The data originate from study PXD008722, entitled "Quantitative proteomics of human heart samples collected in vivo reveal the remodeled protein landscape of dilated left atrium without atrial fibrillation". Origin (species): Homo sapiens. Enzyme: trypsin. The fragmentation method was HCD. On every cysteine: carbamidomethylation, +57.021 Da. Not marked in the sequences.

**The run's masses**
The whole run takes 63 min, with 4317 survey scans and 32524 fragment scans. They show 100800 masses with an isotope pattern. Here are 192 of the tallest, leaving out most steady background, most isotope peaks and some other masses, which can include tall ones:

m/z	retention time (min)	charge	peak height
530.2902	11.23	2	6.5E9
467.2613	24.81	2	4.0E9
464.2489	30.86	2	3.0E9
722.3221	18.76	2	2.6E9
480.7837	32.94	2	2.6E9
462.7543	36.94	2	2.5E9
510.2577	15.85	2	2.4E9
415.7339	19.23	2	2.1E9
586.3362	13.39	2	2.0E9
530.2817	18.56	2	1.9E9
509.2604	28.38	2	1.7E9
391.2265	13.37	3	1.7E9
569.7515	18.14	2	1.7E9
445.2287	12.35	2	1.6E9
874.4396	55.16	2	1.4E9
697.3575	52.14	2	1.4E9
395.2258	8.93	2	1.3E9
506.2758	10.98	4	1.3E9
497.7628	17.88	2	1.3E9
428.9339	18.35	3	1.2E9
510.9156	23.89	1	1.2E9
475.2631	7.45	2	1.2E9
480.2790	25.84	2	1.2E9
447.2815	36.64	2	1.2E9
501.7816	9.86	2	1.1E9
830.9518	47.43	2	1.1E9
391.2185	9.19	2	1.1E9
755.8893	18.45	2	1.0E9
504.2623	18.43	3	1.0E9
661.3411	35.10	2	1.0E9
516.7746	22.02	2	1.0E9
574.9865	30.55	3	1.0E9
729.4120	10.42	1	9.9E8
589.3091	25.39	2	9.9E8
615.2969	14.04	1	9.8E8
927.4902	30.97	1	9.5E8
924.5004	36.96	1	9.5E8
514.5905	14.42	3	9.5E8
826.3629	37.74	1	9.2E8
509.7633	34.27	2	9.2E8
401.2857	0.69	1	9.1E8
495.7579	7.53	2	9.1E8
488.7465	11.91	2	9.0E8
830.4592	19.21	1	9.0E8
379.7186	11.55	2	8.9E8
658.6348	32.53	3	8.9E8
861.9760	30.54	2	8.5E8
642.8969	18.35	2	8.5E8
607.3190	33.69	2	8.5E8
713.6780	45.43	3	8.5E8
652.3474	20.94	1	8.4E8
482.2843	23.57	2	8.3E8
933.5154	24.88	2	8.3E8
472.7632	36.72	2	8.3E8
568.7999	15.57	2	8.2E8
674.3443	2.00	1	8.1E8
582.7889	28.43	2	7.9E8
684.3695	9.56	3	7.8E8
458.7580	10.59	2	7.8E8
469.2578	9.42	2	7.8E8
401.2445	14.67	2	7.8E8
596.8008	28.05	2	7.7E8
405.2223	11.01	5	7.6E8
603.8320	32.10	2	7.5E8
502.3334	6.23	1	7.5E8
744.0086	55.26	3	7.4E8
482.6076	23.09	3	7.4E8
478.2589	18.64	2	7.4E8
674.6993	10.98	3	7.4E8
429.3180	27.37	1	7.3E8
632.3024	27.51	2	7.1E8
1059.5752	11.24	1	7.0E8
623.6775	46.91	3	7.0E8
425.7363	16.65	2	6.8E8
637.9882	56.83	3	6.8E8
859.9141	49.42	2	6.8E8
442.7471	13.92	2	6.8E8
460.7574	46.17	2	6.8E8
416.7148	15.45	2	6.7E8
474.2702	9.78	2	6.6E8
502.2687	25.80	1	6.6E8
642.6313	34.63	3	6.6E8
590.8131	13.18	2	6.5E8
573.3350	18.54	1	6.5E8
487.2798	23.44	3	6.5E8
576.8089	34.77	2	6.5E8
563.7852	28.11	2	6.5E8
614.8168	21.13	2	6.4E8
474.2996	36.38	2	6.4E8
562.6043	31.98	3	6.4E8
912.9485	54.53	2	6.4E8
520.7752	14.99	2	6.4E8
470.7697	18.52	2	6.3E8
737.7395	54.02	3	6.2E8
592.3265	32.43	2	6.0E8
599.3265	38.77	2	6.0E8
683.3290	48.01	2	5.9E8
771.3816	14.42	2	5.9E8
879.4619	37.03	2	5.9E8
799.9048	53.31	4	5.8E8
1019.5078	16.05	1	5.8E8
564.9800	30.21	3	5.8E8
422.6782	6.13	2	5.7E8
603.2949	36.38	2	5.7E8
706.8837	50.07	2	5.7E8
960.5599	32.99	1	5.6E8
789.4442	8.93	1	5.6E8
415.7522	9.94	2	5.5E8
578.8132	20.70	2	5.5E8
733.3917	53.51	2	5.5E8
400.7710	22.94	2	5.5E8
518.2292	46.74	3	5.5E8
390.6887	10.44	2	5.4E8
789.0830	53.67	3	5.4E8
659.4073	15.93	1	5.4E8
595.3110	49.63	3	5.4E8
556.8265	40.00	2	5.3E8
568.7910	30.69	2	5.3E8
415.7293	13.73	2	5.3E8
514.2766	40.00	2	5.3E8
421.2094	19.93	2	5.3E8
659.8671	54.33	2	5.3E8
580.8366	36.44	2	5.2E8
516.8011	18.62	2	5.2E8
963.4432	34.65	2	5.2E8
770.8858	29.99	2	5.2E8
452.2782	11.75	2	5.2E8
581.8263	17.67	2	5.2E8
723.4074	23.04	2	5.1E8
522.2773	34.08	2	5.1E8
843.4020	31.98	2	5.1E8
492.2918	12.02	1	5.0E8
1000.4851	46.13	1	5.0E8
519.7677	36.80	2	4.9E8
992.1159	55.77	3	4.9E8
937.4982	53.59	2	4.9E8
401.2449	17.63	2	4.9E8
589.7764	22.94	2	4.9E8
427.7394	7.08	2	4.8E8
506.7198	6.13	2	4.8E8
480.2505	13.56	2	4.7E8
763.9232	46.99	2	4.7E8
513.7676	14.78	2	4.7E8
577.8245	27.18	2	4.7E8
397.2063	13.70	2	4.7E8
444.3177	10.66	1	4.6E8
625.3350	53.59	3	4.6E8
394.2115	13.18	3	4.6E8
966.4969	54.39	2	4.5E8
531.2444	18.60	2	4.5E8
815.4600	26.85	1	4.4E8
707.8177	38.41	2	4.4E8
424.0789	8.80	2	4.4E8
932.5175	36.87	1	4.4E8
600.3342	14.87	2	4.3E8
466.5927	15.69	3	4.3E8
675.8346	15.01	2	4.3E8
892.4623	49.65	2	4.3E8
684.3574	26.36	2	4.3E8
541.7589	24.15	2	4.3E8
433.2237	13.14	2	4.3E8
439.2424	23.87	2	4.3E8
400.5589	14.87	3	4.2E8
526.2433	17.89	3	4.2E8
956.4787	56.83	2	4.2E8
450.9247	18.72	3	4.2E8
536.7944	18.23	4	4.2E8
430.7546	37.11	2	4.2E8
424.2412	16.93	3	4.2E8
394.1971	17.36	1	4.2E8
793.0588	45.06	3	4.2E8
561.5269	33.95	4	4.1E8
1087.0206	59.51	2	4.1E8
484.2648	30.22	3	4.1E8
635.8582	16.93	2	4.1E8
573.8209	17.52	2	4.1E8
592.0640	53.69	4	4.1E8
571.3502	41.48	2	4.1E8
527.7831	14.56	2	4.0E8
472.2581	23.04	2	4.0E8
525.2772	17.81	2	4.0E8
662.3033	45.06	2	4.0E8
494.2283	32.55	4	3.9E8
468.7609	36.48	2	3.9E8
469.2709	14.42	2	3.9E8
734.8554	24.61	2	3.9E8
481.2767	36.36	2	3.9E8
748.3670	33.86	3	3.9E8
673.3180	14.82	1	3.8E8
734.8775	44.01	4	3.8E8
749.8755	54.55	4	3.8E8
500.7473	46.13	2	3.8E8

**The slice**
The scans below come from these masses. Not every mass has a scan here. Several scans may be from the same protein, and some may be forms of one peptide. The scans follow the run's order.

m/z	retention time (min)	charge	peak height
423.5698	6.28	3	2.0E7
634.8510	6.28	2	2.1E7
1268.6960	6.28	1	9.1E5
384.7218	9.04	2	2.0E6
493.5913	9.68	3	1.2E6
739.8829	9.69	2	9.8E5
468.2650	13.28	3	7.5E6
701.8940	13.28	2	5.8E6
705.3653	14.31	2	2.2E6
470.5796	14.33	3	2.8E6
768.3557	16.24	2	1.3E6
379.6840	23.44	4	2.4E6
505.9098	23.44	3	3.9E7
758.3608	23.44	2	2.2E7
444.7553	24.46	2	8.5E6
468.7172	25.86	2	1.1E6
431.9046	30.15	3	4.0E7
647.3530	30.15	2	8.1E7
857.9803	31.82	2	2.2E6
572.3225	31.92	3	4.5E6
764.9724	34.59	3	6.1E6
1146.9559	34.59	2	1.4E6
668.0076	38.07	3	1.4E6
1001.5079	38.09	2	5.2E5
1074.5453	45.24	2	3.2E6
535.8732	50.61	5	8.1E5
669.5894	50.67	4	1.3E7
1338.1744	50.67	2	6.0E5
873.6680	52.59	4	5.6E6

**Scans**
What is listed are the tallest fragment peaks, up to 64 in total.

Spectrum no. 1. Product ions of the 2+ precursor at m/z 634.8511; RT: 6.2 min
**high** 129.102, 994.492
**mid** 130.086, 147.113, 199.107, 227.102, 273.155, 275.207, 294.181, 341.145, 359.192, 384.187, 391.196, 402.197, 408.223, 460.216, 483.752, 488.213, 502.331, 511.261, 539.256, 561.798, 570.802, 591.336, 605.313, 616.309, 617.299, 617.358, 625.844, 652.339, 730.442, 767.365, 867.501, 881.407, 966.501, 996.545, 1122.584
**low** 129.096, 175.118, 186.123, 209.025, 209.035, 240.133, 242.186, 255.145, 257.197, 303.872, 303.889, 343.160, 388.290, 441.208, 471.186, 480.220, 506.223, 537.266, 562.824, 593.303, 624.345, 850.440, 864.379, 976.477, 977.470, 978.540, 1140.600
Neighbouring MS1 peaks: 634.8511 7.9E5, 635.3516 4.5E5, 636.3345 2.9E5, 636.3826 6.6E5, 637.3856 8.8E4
Marked peaks: {"y1": 147.11, "y2": 275.21, "y3": 388.29, "y4": 502.33, "y5": 617.36, "y6": 730.44, "y7": 867.50, "y8": 996.55, "y9(2+)": 562.82, "y10(2+)": 591.34, "b3": 273.16, "b4": 402.20, "b5": 539.26, "b6": 652.34, "b7": 767.37, "b7(2+)": 384.19, "b8": 881.41, "b8(2+)": 441.21, "b9": 994.49, "b10": 1122.58, "b10(2+)": 561.80, "y1-H2O": 129.10, "y1-NH3": 130.09, "y2-H2O": 257.20, "y8-H2O": 978.54, "b3-H2O": 255.15, "b8-NH3": 864.38, "b9-H2O": 976.48, "b9-NH3": 977.47, "a5": 511.26, "a6": 624.35, "a9": 966.50, "precursor-H2O(2+)": 625.84, "int GK": 186.12, "int IK": 242.19, "int IDN": 343.16, "int HIDN": 480.22}
Top hit: SGKEHIDNIKK (near certain)
Protein: Caveolae-associated protein 4 (CAVIN4, Q5BKX8)

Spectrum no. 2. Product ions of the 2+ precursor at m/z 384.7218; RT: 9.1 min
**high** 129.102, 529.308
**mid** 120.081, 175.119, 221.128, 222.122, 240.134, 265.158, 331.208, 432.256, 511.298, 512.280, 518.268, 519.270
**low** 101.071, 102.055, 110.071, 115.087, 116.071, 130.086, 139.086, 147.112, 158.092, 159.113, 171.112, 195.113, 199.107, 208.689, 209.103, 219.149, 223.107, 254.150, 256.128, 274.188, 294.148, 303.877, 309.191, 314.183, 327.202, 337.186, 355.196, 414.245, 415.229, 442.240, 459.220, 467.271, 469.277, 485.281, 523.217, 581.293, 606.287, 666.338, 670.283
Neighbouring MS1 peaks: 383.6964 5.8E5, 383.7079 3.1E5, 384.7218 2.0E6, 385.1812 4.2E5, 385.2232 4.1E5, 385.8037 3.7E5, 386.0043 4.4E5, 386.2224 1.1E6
Marked peaks: {"y1": 175.12, "y2": 274.19, "y3": 331.21, "y4": 432.26, "y5": 529.31, "y5(2+)": 265.16, "b2": 240.13, "b3": 337.19, "y1-NH3": 158.09, "y3-NH3": 314.18, "y4-H2O": 414.25, "y4-NH3": 415.23, "y5-H2O": 511.30, "y5-NH3": 512.28, "b2-H2O": 222.12, "b2-NH3": 223.11, "a3": 309.19, "int PT-CO": 171.11, "int PT": 199.11, "int PTG": 256.13, "int KPT": 327.20, "int PTGV": 355.20, "Imm-Q": 101.07}
Top hit: [Gln->pyro-Glu]-QKPTGVR (near certain)
Protein: Phosphatidylinositol 3,4,5-trisphosphate 5-phosphatase 2 (INPPL1, O15357)

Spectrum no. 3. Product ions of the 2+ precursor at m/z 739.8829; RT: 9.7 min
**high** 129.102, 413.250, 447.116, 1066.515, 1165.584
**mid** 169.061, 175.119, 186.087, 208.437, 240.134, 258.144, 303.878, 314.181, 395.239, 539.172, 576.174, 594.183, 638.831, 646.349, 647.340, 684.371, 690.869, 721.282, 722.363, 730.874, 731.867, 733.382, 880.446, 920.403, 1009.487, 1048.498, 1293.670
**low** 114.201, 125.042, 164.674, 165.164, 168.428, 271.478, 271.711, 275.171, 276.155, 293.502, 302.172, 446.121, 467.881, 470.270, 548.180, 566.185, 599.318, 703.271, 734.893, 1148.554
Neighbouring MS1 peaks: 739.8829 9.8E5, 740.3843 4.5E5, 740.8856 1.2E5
Marked peaks: {"y2": 276.16, "y6": 646.35, "y7": 733.38, "y8": 880.45, "y9": 1009.49, "y10": 1066.52, "y11": 1165.58, "y12": 1293.67, "y12(2+)": 647.34, "b2": 186.09, "b3": 314.18, "b4": 413.25, "b5": 470.27, "b6": 599.32, "y1-H2O": 129.10, "y2-H2O": 258.14, "y10-H2O": 1048.50, "y11-NH3": 1148.55, "y12-NH3(2+)": 638.83, "b2-NH3": 169.06, "b4-H2O": 395.24, "precursor-H2O(2+)": 730.87}
Top hit: GQKVGEFSGANKEK (near certain)
Protein: Thioredoxin (TXN, P10599)

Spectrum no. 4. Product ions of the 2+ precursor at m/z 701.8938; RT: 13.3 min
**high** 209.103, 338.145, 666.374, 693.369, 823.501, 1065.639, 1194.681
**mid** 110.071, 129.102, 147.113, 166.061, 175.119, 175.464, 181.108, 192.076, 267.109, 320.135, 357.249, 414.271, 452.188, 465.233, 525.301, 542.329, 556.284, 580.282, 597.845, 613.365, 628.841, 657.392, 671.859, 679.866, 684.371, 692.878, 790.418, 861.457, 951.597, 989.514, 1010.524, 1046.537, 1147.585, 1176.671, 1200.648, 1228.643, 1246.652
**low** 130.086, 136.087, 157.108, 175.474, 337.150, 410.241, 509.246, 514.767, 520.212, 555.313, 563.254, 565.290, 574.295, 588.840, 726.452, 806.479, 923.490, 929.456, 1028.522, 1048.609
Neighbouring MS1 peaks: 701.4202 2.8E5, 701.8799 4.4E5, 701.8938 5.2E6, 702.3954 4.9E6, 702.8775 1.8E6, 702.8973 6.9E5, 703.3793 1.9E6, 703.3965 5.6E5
Marked peaks: {"y1": 147.11, "y3": 357.25, "y4": 414.27, "y5": 542.33, "y6": 613.37, "y7": 726.45, "y8": 823.50, "y9": 951.60, "y10": 1065.64, "y11": 1194.68, "y11(2+)": 597.85, "y12(2+)": 666.37, "b2": 209.10, "b3": 338.15, "b4": 452.19, "b5": 580.28, "b7": 790.42, "b8": 861.46, "b9": 989.51, "b10": 1046.54, "b12(2+)": 628.84, "y1-H2O": 129.10, "y1-NH3": 130.09, "y5-NH3": 525.30, "y8-NH3": 806.48, "y10-NH3": 1048.61, "y11-H2O": 1176.67, "y11-H2O(2+)": 588.84, "b3-H2O": 320.14, "b5-NH3": 563.25, "b10-H2O": 1028.52, "b10-H2O(2+)": 514.77, "a2": 181.11, "int HE": 267.11, "int PLAQ": 410.24, "int HENK": 509.25, "Imm-H": 110.07}
Top hit: AHENKPLAQGPLK (near certain)
Protein: Cytosolic 5'-nucleotidase 1A (NT5C1A, Q9BXI3)

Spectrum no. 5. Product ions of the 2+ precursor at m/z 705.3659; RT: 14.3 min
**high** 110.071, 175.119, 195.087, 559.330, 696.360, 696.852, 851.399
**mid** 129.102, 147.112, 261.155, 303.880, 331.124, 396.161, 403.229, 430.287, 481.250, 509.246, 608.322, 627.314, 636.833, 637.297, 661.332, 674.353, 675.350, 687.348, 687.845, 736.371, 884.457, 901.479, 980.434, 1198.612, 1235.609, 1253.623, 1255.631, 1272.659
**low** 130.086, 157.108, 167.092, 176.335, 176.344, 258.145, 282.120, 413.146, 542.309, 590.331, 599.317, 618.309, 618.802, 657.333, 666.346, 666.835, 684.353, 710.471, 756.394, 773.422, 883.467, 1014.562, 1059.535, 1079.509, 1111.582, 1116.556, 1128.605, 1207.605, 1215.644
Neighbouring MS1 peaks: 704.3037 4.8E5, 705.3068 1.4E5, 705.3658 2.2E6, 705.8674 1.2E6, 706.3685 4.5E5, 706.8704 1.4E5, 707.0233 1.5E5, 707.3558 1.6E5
Marked peaks: {"y1": 175.12, "y3": 430.29, "y4": 559.33, "y5": 674.35, "y6": 773.42, "y7": 901.48, "y8": 1014.56, "y9": 1128.61, "y10": 1215.64, "y10(2+)": 608.32, "y11": 1272.66, "y11(2+)": 636.83, "b2": 195.09, "b3": 282.12, "b4": 396.16, "b5": 509.25, "b6": 637.30, "b7": 736.37, "b8": 851.40, "b9": 980.43, "b10": 1079.51, "b11": 1235.61, "b11(2+)": 618.31, "y1-H2O": 157.11, "y4-NH3": 542.31, "y5-NH3": 657.33, "y6-NH3": 756.39, "y7-H2O": 883.47, "y7-NH3": 884.46, "y9-NH3": 1111.58, "y10-NH3": 1198.61, "y10-H2O(2+)": 599.32, "y11-NH3": 1255.63, "a2": 167.09, "a5": 481.25, "a11": 1207.61, "precursor-H2O(2+)": 696.36, "precursor-NH3(2+)": 696.85, "Imm-H": 110.07}
Top hit: HGSNIQVDEVRR (near certain)
Protein: Dipeptidyl peptidase 8 (DPP8, Q6V1X1)

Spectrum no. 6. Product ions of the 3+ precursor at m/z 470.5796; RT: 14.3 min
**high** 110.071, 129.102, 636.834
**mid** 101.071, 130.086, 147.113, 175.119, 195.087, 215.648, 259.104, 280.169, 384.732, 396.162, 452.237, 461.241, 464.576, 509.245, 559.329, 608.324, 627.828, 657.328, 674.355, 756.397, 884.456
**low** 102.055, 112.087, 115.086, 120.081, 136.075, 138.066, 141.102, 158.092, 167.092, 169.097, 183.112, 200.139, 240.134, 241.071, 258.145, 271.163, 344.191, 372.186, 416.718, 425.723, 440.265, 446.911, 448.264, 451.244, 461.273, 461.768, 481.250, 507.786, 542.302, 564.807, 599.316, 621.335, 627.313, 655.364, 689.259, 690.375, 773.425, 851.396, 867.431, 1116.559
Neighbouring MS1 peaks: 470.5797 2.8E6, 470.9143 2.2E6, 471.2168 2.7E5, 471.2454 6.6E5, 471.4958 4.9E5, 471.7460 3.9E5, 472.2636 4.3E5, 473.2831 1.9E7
The same neutral mass as scan 5, in a different charge state and at about the same time. Recurring here: that scan's b5, b8, y1, y4, y5, y6, y10(2+) and y11(2+).
Marked peaks: {"y1": 175.12, "y3(2+)": 215.65, "y4": 559.33, "y4(2+)": 280.17, "y5": 674.36, "y6": 773.43, "y7(2+)": 451.24, "y8(2+)": 507.79, "y9(2+)": 564.81, "y10(2+)": 608.32, "y11(2+)": 636.83, "b2": 195.09, "b4": 396.16, "b5": 509.25, "b8": 851.40, "y1-NH3": 158.09, "y4-NH3": 542.30, "y4-H2O(2+)": 271.16, "y5-NH3": 657.33, "y6-NH3": 756.40, "y7-NH3": 884.46, "y10-H2O(2+)": 599.32, "y11-H2O(2+)": 627.83, "a2": 167.09, "a5": 481.25, "precursor-H2O(3+)": 464.58, "int GSN": 259.10, "int GSNI": 372.19, "Imm-Q": 101.07, "Imm-E": 102.06, "Imm-H": 110.07, "Imm-R-NH3": 112.09}
Top hit: HGSNIQVDEVRR (near certain)
Protein: Dipeptidyl peptidase 8 (DPP8, Q6V1X1)

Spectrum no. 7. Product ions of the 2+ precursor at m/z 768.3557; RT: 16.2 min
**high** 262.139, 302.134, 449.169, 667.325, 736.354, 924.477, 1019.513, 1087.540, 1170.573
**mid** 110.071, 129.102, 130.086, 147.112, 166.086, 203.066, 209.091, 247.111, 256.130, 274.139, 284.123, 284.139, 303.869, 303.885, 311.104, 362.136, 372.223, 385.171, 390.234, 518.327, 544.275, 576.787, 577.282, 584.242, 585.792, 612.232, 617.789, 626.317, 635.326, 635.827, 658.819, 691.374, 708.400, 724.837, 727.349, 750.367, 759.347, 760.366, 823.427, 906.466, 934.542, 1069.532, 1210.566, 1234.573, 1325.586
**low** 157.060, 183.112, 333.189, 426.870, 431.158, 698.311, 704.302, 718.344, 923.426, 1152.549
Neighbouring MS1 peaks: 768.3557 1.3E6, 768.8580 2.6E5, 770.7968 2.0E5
Marked peaks: {"y1": 147.11, "y2": 262.14, "y3": 390.23, "y4": 518.33, "y5": 708.40, "y6": 823.43, "y7": 924.48, "y8": 1087.54, "y8(2+)": 544.28, "y9": 1234.57, "y9(2+)": 617.79, "y10(2+)": 667.33, "y11(2+)": 724.84, "b2": 203.07, "b3": 302.13, "b4": 449.17, "b5": 612.23, "y1-H2O": 129.10, "y1-NH3": 130.09, "y3-H2O": 372.22, "y5-NH3": 691.37, "y7-H2O": 906.47, "y8-H2O": 1069.53, "y9-CH4SO": 1170.57, "y9-CH4SO(2+)": 585.79, "y10-CH4SO(2+)": 635.33, "b3-H2O": 284.12, "b4-CH4SO": 385.17, "b4-H2O": 431.16, "b10-CH4SO": 1210.57, "a3": 274.14, "precursor-CH4SO(2+)": 736.35, "precursor-H2O(2+)": 759.35, "int VM[Oxidation]": 247.11, "int M[Oxidation]Y": 311.10, "int DVM[Oxidation]": 362.14}
Top hit: SDVM[Oxidation]YTDW[Trp->Kynurenin]KKDK (very likely)
Protein: Alpha-1-acid glycoprotein 2 (ORM2, P19652)

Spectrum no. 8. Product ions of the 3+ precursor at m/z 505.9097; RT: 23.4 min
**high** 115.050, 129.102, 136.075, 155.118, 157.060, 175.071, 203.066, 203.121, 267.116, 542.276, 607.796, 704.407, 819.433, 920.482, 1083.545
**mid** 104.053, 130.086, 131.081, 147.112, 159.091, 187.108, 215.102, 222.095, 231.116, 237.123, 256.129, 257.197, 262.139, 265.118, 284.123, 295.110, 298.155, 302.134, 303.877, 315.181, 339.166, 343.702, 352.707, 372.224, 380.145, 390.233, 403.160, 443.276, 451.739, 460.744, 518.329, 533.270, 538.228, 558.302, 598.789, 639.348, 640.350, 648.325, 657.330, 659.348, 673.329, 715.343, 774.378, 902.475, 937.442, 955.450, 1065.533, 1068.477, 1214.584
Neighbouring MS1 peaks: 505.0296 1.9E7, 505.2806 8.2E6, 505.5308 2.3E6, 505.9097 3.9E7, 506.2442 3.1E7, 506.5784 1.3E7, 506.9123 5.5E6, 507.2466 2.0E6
Compared with scan 7, the neutral mass is about 19.99 Da lighter. Shared peaks include scan 7's b2, b3, y1, y2, y3 and y4. Shifted by that mass, divided by the ion's charge: that scan's y9 to 1214.58, y9(2+) to 607.80, y10(2+) to 657.33.
Marked peaks: {"y1": 147.11, "y2": 262.14, "y3": 390.23, "y4": 518.33, "y5": 704.41, "y5(2+)": 352.71, "y6": 819.43, "y7": 920.48, "y7(2+)": 460.74, "y8": 1083.55, "y8(2+)": 542.28, "y9": 1214.58, "y9(2+)": 607.80, "y10(2+)": 657.33, "b2": 203.07, "b3": 302.13, "y1-H2O": 129.10, "y1-NH3": 130.09, "y3-H2O": 372.22, "y3-NH3(2+)": 187.11, "y5-H2O(2+)": 343.70, "y7-H2O": 902.48, "y7-H2O(2+)": 451.74, "y8-H2O": 1065.53, "y8-H2O(2+)": 533.27, "y9-H2O(2+)": 598.79, "y10-H2O(2+)": 648.33, "b3-H2O": 284.12, "a2": 175.07, "int VM-CO": 203.12, "int DV": 215.10, "int VM": 231.12, "int YT-CO": 237.12, "int KK": 257.20, "int YT": 265.12, "int MY-CO": 267.12, "int MY": 295.11, "int WK": 315.18, "int YTD": 380.15, "int TDW": 403.16, "int WKK": 443.28, "int DWKK": 558.30, "Imm-M": 104.05, "Imm-Y": 136.08, "Imm-W": 159.09}
Top hit: SDVMYTDWKKDK (near certain)
Protein: Alpha-1-acid glycoprotein 2 (ORM2, P19652)

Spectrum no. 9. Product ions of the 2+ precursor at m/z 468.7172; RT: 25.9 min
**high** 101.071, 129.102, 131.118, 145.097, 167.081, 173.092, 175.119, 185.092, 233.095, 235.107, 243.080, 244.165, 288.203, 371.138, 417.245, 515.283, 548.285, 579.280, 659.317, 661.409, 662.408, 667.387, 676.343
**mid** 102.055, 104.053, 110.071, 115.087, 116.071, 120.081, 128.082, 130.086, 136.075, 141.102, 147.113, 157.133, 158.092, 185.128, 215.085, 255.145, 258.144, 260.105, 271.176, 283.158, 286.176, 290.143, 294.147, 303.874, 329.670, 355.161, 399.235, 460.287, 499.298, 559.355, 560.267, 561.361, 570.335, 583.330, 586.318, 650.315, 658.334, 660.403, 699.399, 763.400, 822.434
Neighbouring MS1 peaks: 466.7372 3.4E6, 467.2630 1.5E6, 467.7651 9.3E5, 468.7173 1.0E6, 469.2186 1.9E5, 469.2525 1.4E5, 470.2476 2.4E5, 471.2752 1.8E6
Marked peaks: {"y1": 175.12, "y2": 288.20, "y3": 417.25, "y4": 548.29, "y5": 676.34, "y1-NH3": 158.09, "y2-NH3": 271.18, "y3-H2O": 399.24, "y5-H2O": 658.33, "y5-NH3": 659.32, "y5-H2O(2+)": 329.67, "b2-H2O": 243.08, "b3-H2O": 371.14, "a1": 102.06, "a2": 233.10, "Imm-Q": 101.07, "Imm-M": 104.05}
Top hit: EMQMELR (near certain)
Protein: Serine/threonine/tyrosine-interacting-like protein 2 (STYXL2, Q5VZP5)

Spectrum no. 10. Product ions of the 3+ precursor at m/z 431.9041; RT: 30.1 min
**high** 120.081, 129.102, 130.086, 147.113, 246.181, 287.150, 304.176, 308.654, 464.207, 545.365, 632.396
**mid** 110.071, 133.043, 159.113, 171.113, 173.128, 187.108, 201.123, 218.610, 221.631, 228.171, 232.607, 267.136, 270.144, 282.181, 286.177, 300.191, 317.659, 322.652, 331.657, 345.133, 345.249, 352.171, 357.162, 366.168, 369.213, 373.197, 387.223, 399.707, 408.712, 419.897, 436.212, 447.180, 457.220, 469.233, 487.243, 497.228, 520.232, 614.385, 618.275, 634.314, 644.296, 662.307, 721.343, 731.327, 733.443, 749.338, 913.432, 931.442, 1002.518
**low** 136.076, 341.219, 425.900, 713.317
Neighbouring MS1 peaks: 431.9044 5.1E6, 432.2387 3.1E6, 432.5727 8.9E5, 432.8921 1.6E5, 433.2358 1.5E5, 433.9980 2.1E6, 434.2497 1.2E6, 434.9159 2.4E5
Marked peaks: {"y1": 147.11, "y2": 246.18, "y3": 345.25, "y3(2+)": 173.13, "y5": 545.37, "y6": 632.40, "y7": 733.44, "b2": 304.18, "b3": 464.21, "b3(2+)": 232.61, "b5": 662.31, "b5(2+)": 331.66, "b6": 749.34, "y1-H2O": 129.10, "y1-NH3": 130.09, "y2-H2O": 228.17, "y6-H2O": 614.39, "b2-NH3": 287.15, "b3-NH3": 447.18, "b5-H2O": 644.30, "b5-H2O(2+)": 322.65, "b6-H2O": 731.33, "b6-H2O(2+)": 366.17, "b8-H2O": 931.44, "a3": 436.21, "a5": 634.31, "a6": 721.34, "precursor-H2O(3+)": 425.90, "int SV-CO": 159.11, "int SV": 187.11, "int SL": 201.12, "int LSV-H2O": 282.18, "int SVV": 286.18, "int LSV": 300.19, "int SLSV": 387.22, "Imm-F": 120.08, "Imm-C(cam)": 133.04}
Top hit: FRCPTSLSVVK (near certain)
Protein: Caveolae-associated protein 4 (CAVIN4, Q5BKX8)

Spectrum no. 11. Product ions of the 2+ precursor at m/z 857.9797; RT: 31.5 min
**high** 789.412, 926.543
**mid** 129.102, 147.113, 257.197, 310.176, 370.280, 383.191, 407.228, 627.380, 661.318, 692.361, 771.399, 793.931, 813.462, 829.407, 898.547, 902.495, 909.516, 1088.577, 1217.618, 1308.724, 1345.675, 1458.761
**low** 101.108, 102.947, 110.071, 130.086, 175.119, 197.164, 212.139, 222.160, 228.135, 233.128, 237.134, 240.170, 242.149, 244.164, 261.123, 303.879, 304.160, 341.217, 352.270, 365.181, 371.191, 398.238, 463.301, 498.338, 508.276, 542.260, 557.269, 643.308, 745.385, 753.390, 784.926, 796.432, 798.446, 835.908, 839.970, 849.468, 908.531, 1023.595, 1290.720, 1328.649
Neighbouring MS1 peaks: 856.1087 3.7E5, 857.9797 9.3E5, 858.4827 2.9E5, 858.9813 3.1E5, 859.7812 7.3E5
Marked peaks: {"y1": 147.11, "y2": 310.18, "y3": 407.23, "y4": 508.28, "y6": 692.36, "y7": 789.41, "y8": 902.50, "y9": 1088.58, "y10": 1217.62, "y11": 1345.68, "y12": 1458.76, "y13(2+)": 793.93, "b2": 257.20, "b3": 370.28, "b4": 498.34, "b5": 627.38, "b6": 813.46, "b7": 926.54, "b8": 1023.60, "b11": 1308.72, "b13(2+)": 784.93, "y1-H2O": 129.10, "y1-NH3": 130.09, "y7-H2O": 771.40, "y11-NH3": 1328.65, "b2-NH3": 240.17, "b3-H2O": 352.27, "b6-NH3": 796.43, "b7-H2O": 908.53, "b7-NH3": 909.52, "b11-H2O": 1290.72, "a1": 101.11, "a7": 898.55, "precursor-NH3(2+)": 849.47, "int PY-CO": 233.13, "int IQ": 242.15, "int PY": 261.12, "int IQE": 371.19, "int PPST": 383.19, "int IQEW": 557.27, "int PPSTPY": 643.31}
Top hit: KKIQEWIPPSTPYK (near certain)
Protein: NADH dehydrogenase [ubiquinone] 1 alpha subcomplex subunit 12 (NDUFA12, Q9UI09)

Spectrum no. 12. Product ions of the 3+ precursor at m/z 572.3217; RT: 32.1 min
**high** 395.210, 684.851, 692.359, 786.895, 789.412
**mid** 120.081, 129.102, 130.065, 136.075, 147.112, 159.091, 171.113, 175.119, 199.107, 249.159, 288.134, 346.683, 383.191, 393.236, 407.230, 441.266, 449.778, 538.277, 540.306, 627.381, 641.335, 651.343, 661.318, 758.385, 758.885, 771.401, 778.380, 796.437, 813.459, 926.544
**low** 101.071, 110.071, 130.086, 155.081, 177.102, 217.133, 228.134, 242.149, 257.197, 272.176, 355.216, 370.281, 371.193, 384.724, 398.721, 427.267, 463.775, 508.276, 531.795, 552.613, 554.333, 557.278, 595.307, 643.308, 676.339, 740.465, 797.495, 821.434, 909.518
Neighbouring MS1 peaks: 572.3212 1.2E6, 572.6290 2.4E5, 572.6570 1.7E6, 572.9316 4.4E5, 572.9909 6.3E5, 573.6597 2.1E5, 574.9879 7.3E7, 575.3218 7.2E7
Same neutral mass as scan 11, in a different charge state. Recurring here: scan 11's b5, b6, b7, y1, y3, y4, y6 and y7.
Marked peaks: {"y1": 147.11, "y3": 407.23, "y4": 508.28, "y5": 595.31, "y6": 692.36, "y6(2+)": 346.68, "y7": 789.41, "y7(2+)": 395.21, "b2": 257.20, "b2(2+)": 129.10, "b3": 370.28, "b5": 627.38, "b6": 813.46, "b7": 926.54, "b7(2+)": 463.78, "y1-NH3": 130.09, "y7-H2O": 771.40, "b6-NH3": 796.44, "b6-NH3(2+)": 398.72, "b7-NH3": 909.52, "int TP-CO": 171.11, "int TP": 199.11, "int IQ": 242.15, "int IQE": 371.19, "int PPST": 383.19, "int PPSTPY": 643.31, "Imm-Q": 101.07, "Imm-Y": 136.08, "Imm-W": 159.09}
Top hit: KKIQEWIPPSTPYK (near certain)
Protein: NADH dehydrogenase [ubiquinone] 1 alpha subcomplex subunit 12 (NDUFA12, Q9UI09)

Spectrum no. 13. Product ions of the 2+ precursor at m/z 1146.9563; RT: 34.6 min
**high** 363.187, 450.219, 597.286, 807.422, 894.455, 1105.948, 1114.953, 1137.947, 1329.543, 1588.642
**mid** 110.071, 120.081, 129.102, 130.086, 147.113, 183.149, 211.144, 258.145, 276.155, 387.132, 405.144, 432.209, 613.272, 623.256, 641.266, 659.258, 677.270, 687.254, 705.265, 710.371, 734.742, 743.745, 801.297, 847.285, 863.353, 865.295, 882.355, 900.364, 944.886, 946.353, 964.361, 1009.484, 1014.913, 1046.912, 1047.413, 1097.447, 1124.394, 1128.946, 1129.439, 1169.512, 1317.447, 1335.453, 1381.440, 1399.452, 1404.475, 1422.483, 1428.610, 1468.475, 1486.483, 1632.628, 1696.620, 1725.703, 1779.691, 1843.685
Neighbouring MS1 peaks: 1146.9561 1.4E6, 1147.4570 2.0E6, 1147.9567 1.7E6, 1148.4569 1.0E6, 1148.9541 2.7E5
Marked peaks: {"y1": 147.11, "y2": 276.16, "y3": 363.19, "y4": 450.22, "y5": 597.29, "y6": 710.37, "y7": 807.42, "y8": 894.46, "y9": 1009.48, "y10": 1169.51, "y11": 1329.54, "y12": 1428.61, "y13": 1588.64, "y14": 1725.70, "y14(2+)": 863.35, "y15(2+)": 944.89, "y17(2+)": 1046.91, "b4": 405.14, "b6": 705.27, "b7": 865.30, "b8": 964.36, "b9": 1124.39, "b11": 1399.45, "b12": 1486.48, "b12(2+)": 743.75, "b14": 1696.62, "b15": 1843.69, "y1-H2O": 129.10, "y1-NH3": 130.09, "y2-H2O": 258.15, "y4-H2O": 432.21, "y17-CH4SO(2+)": 1014.91, "b4-H2O": 387.13, "b6-CH4SO": 641.27, "b6-H2O": 687.25, "b7-CH4SO": 801.30, "b7-H2O": 847.29, "b8-CH4SO": 900.36, "b8-H2O": 946.35, "b11-CH4SO": 1335.45, "b11-H2O": 1381.44, "b12-CH4SO": 1422.48, "b12-H2O": 1468.48, "b12-H2O(2+)": 734.74, "b14-CH4SO": 1632.63, "b15-CH4SO": 1779.69, "a6": 677.27, "precursor-CH4SO(2+)": 1114.95, "precursor-H2O(2+)": 1137.95, "int PL-CO": 183.15, "int PL": 211.14, "Imm-H": 110.07, "Imm-F": 120.08, "y17(2+) 13C": 1047.41}
Top hit: EAGM[Oxidation]YHCVCCDSPLFSSEK (near certain)
Protein: Methionine-R-sulfoxide reductase B2, mitochondrial (MSRB2, Q9Y3D2)

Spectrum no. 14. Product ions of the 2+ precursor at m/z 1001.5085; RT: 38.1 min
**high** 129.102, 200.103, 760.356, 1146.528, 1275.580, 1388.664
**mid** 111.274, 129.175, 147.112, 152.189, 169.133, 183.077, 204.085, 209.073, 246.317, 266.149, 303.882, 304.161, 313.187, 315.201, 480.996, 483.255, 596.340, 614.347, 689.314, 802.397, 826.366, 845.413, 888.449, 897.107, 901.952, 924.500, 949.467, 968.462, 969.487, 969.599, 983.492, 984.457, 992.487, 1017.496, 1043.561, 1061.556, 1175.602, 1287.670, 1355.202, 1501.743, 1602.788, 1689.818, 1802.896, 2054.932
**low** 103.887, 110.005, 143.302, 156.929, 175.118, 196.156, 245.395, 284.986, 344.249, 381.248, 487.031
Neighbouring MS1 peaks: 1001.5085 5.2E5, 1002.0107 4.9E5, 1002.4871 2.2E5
Marked peaks: {"y1": 175.12, "y2": 304.16, "y5": 689.31, "y6": 760.36, "y7": 888.45, "y8": 1017.50, "y9": 1146.53, "y10": 1275.58, "y11": 1388.66, "y12": 1501.74, "y13": 1602.79, "y14": 1689.82, "y14(2+)": 845.41, "y15": 1802.90, "y15(2+)": 901.95, "b2": 200.10, "b3": 313.19, "b6": 614.35, "b2-NH3": 183.08, "b5-H2O": 483.26, "b6-H2O": 596.34, "precursor-H2O(2+)": 992.49}
Top hit: AQLSTILEEEKAQQEER (near certain)
Protein: Focal adhesion kinase 1 (PTK2, Q05397)

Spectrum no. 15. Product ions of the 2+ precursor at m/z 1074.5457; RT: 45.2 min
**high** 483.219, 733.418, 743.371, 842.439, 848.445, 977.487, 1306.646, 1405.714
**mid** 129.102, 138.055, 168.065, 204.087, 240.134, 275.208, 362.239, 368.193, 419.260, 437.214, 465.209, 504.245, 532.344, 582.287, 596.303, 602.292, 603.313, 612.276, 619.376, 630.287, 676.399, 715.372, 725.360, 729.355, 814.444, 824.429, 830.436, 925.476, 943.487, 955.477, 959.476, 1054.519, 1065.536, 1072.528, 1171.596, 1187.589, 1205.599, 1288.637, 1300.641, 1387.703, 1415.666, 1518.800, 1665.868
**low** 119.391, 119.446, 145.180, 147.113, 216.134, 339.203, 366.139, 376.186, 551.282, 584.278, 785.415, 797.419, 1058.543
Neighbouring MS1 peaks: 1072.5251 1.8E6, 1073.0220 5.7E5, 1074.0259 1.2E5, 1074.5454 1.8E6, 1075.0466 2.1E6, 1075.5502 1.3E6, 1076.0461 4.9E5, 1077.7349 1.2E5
Marked peaks: -
Top hit: unassigned

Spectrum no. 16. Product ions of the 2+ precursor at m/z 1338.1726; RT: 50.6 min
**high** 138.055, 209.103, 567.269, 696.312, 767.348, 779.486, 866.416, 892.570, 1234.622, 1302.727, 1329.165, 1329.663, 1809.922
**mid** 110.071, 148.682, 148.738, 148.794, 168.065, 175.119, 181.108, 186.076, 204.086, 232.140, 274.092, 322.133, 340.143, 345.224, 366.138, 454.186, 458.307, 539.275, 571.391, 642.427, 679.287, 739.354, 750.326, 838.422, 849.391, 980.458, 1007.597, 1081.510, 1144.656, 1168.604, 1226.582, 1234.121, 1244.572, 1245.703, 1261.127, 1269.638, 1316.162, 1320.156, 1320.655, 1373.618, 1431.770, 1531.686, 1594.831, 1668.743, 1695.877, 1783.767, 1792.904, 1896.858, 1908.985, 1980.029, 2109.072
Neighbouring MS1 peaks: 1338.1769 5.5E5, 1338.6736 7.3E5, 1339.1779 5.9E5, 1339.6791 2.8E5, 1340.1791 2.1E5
Marked peaks: {"y1": 175.12, "y2": 232.14, "y3": 345.22, "y4": 458.31, "y5": 571.39, "y6": 642.43, "y7": 779.49, "y8": 892.57, "y9": 1007.60, "y10": 1144.66, "y11": 1245.70, "y12": 1302.73, "y13": 1431.77, "y14": 1594.83, "y15": 1695.88, "y16": 1809.92, "y17": 1908.99, "y18": 1980.03, "y19": 2109.07, "y21(2+)": 1168.60, "y22(2+)": 1234.12, "y23(2+)": 1269.64, "b2": 209.10, "b3": 340.14, "b4": 454.19, "b5": 567.27, "b6": 696.31, "b7": 767.35, "b8": 866.42, "b9": 980.46, "b10": 1081.51, "b11": 1244.57, "b12": 1373.62, "b14": 1531.69, "b15": 1668.74, "b16": 1783.77, "b17": 1896.86, "y16-NH3": 1792.90, "y23-NH3(2+)": 1261.13, "b3-H2O": 322.13, "b6-NH3": 679.29, "b7-NH3": 750.33, "b8-NH3": 849.39, "a2": 181.11, "a5": 539.28, "a7": 739.35, "a8": 838.42, "precursor-H2O(2+)": 1329.17, "precursor-NH3(2+)": 1329.66, "Imm-H": 110.07, "y22(2+) 13C": 1234.62}
Top hit: HAMNLEAVNTYEGTHDIHALILGR (near certain)
Protein: Glutaryl-CoA dehydrogenase, mitochondrial (GCDH, Q92947)

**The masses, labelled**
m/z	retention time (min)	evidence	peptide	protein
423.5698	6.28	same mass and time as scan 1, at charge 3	SGKEHIDNIKK	CAVIN4
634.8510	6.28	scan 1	SGKEHIDNIKK	CAVIN4
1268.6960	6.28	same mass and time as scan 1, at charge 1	SGKEHIDNIKK	CAVIN4
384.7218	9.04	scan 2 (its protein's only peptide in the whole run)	[Gln->pyro-Glu]-QKPTGVR	INPPL1 (rests on one peptide)
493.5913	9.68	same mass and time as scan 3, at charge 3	GQKVGEFSGANKEK	TXN
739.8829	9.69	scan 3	GQKVGEFSGANKEK	TXN
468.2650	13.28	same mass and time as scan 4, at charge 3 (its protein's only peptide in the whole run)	AHENKPLAQGPLK	NT5C1A (rests on one peptide)
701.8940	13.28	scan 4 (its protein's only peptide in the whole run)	AHENKPLAQGPLK	NT5C1A (rests on one peptide)
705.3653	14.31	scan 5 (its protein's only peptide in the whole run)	HGSNIQVDEVRR	DPP8 (rests on one peptide)
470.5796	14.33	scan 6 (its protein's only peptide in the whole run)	HGSNIQVDEVRR	DPP8 (rests on one peptide)
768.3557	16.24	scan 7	SDVM[Oxidation]YTDW[Trp->Kynurenin]KKDK	ORM2
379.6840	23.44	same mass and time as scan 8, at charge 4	SDVMYTDWKKDK	ORM2
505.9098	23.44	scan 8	SDVMYTDWKKDK	ORM2
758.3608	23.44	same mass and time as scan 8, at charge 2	SDVMYTDWKKDK	ORM2
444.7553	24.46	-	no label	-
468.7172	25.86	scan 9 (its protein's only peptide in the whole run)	EMQMELR	STYXL2 (rests on one peptide)
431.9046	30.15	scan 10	FRCPTSLSVVK	CAVIN4
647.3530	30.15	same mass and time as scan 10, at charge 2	FRCPTSLSVVK	CAVIN4
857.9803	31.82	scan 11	KKIQEWIPPSTPYK	NDUFA12
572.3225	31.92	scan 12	KKIQEWIPPSTPYK	NDUFA12
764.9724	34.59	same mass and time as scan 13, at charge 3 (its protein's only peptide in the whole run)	EAGM[Oxidation]YHCVCCDSPLFSSEK	MSRB2 (rests on one peptide)
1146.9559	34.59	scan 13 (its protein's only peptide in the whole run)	EAGM[Oxidation]YHCVCCDSPLFSSEK	MSRB2 (rests on one peptide)
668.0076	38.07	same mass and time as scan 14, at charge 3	AQLSTILEEEKAQQEER	PTK2
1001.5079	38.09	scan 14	AQLSTILEEEKAQQEER	PTK2
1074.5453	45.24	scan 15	no label	-
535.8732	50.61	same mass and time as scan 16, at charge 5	HAMNLEAVNTYEGTHDIHALILGR	GCDH
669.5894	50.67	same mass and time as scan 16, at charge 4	HAMNLEAVNTYEGTHDIHALILGR	GCDH
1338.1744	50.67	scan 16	HAMNLEAVNTYEGTHDIHALILGR	GCDH
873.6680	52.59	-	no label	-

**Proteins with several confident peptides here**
- Scans 1 and 10: 2 peptides of Caveolae-associated protein 4 (CAVIN4, Q5BKX8). These scans cover residues 139-149 and 190-200 of its 364 residues.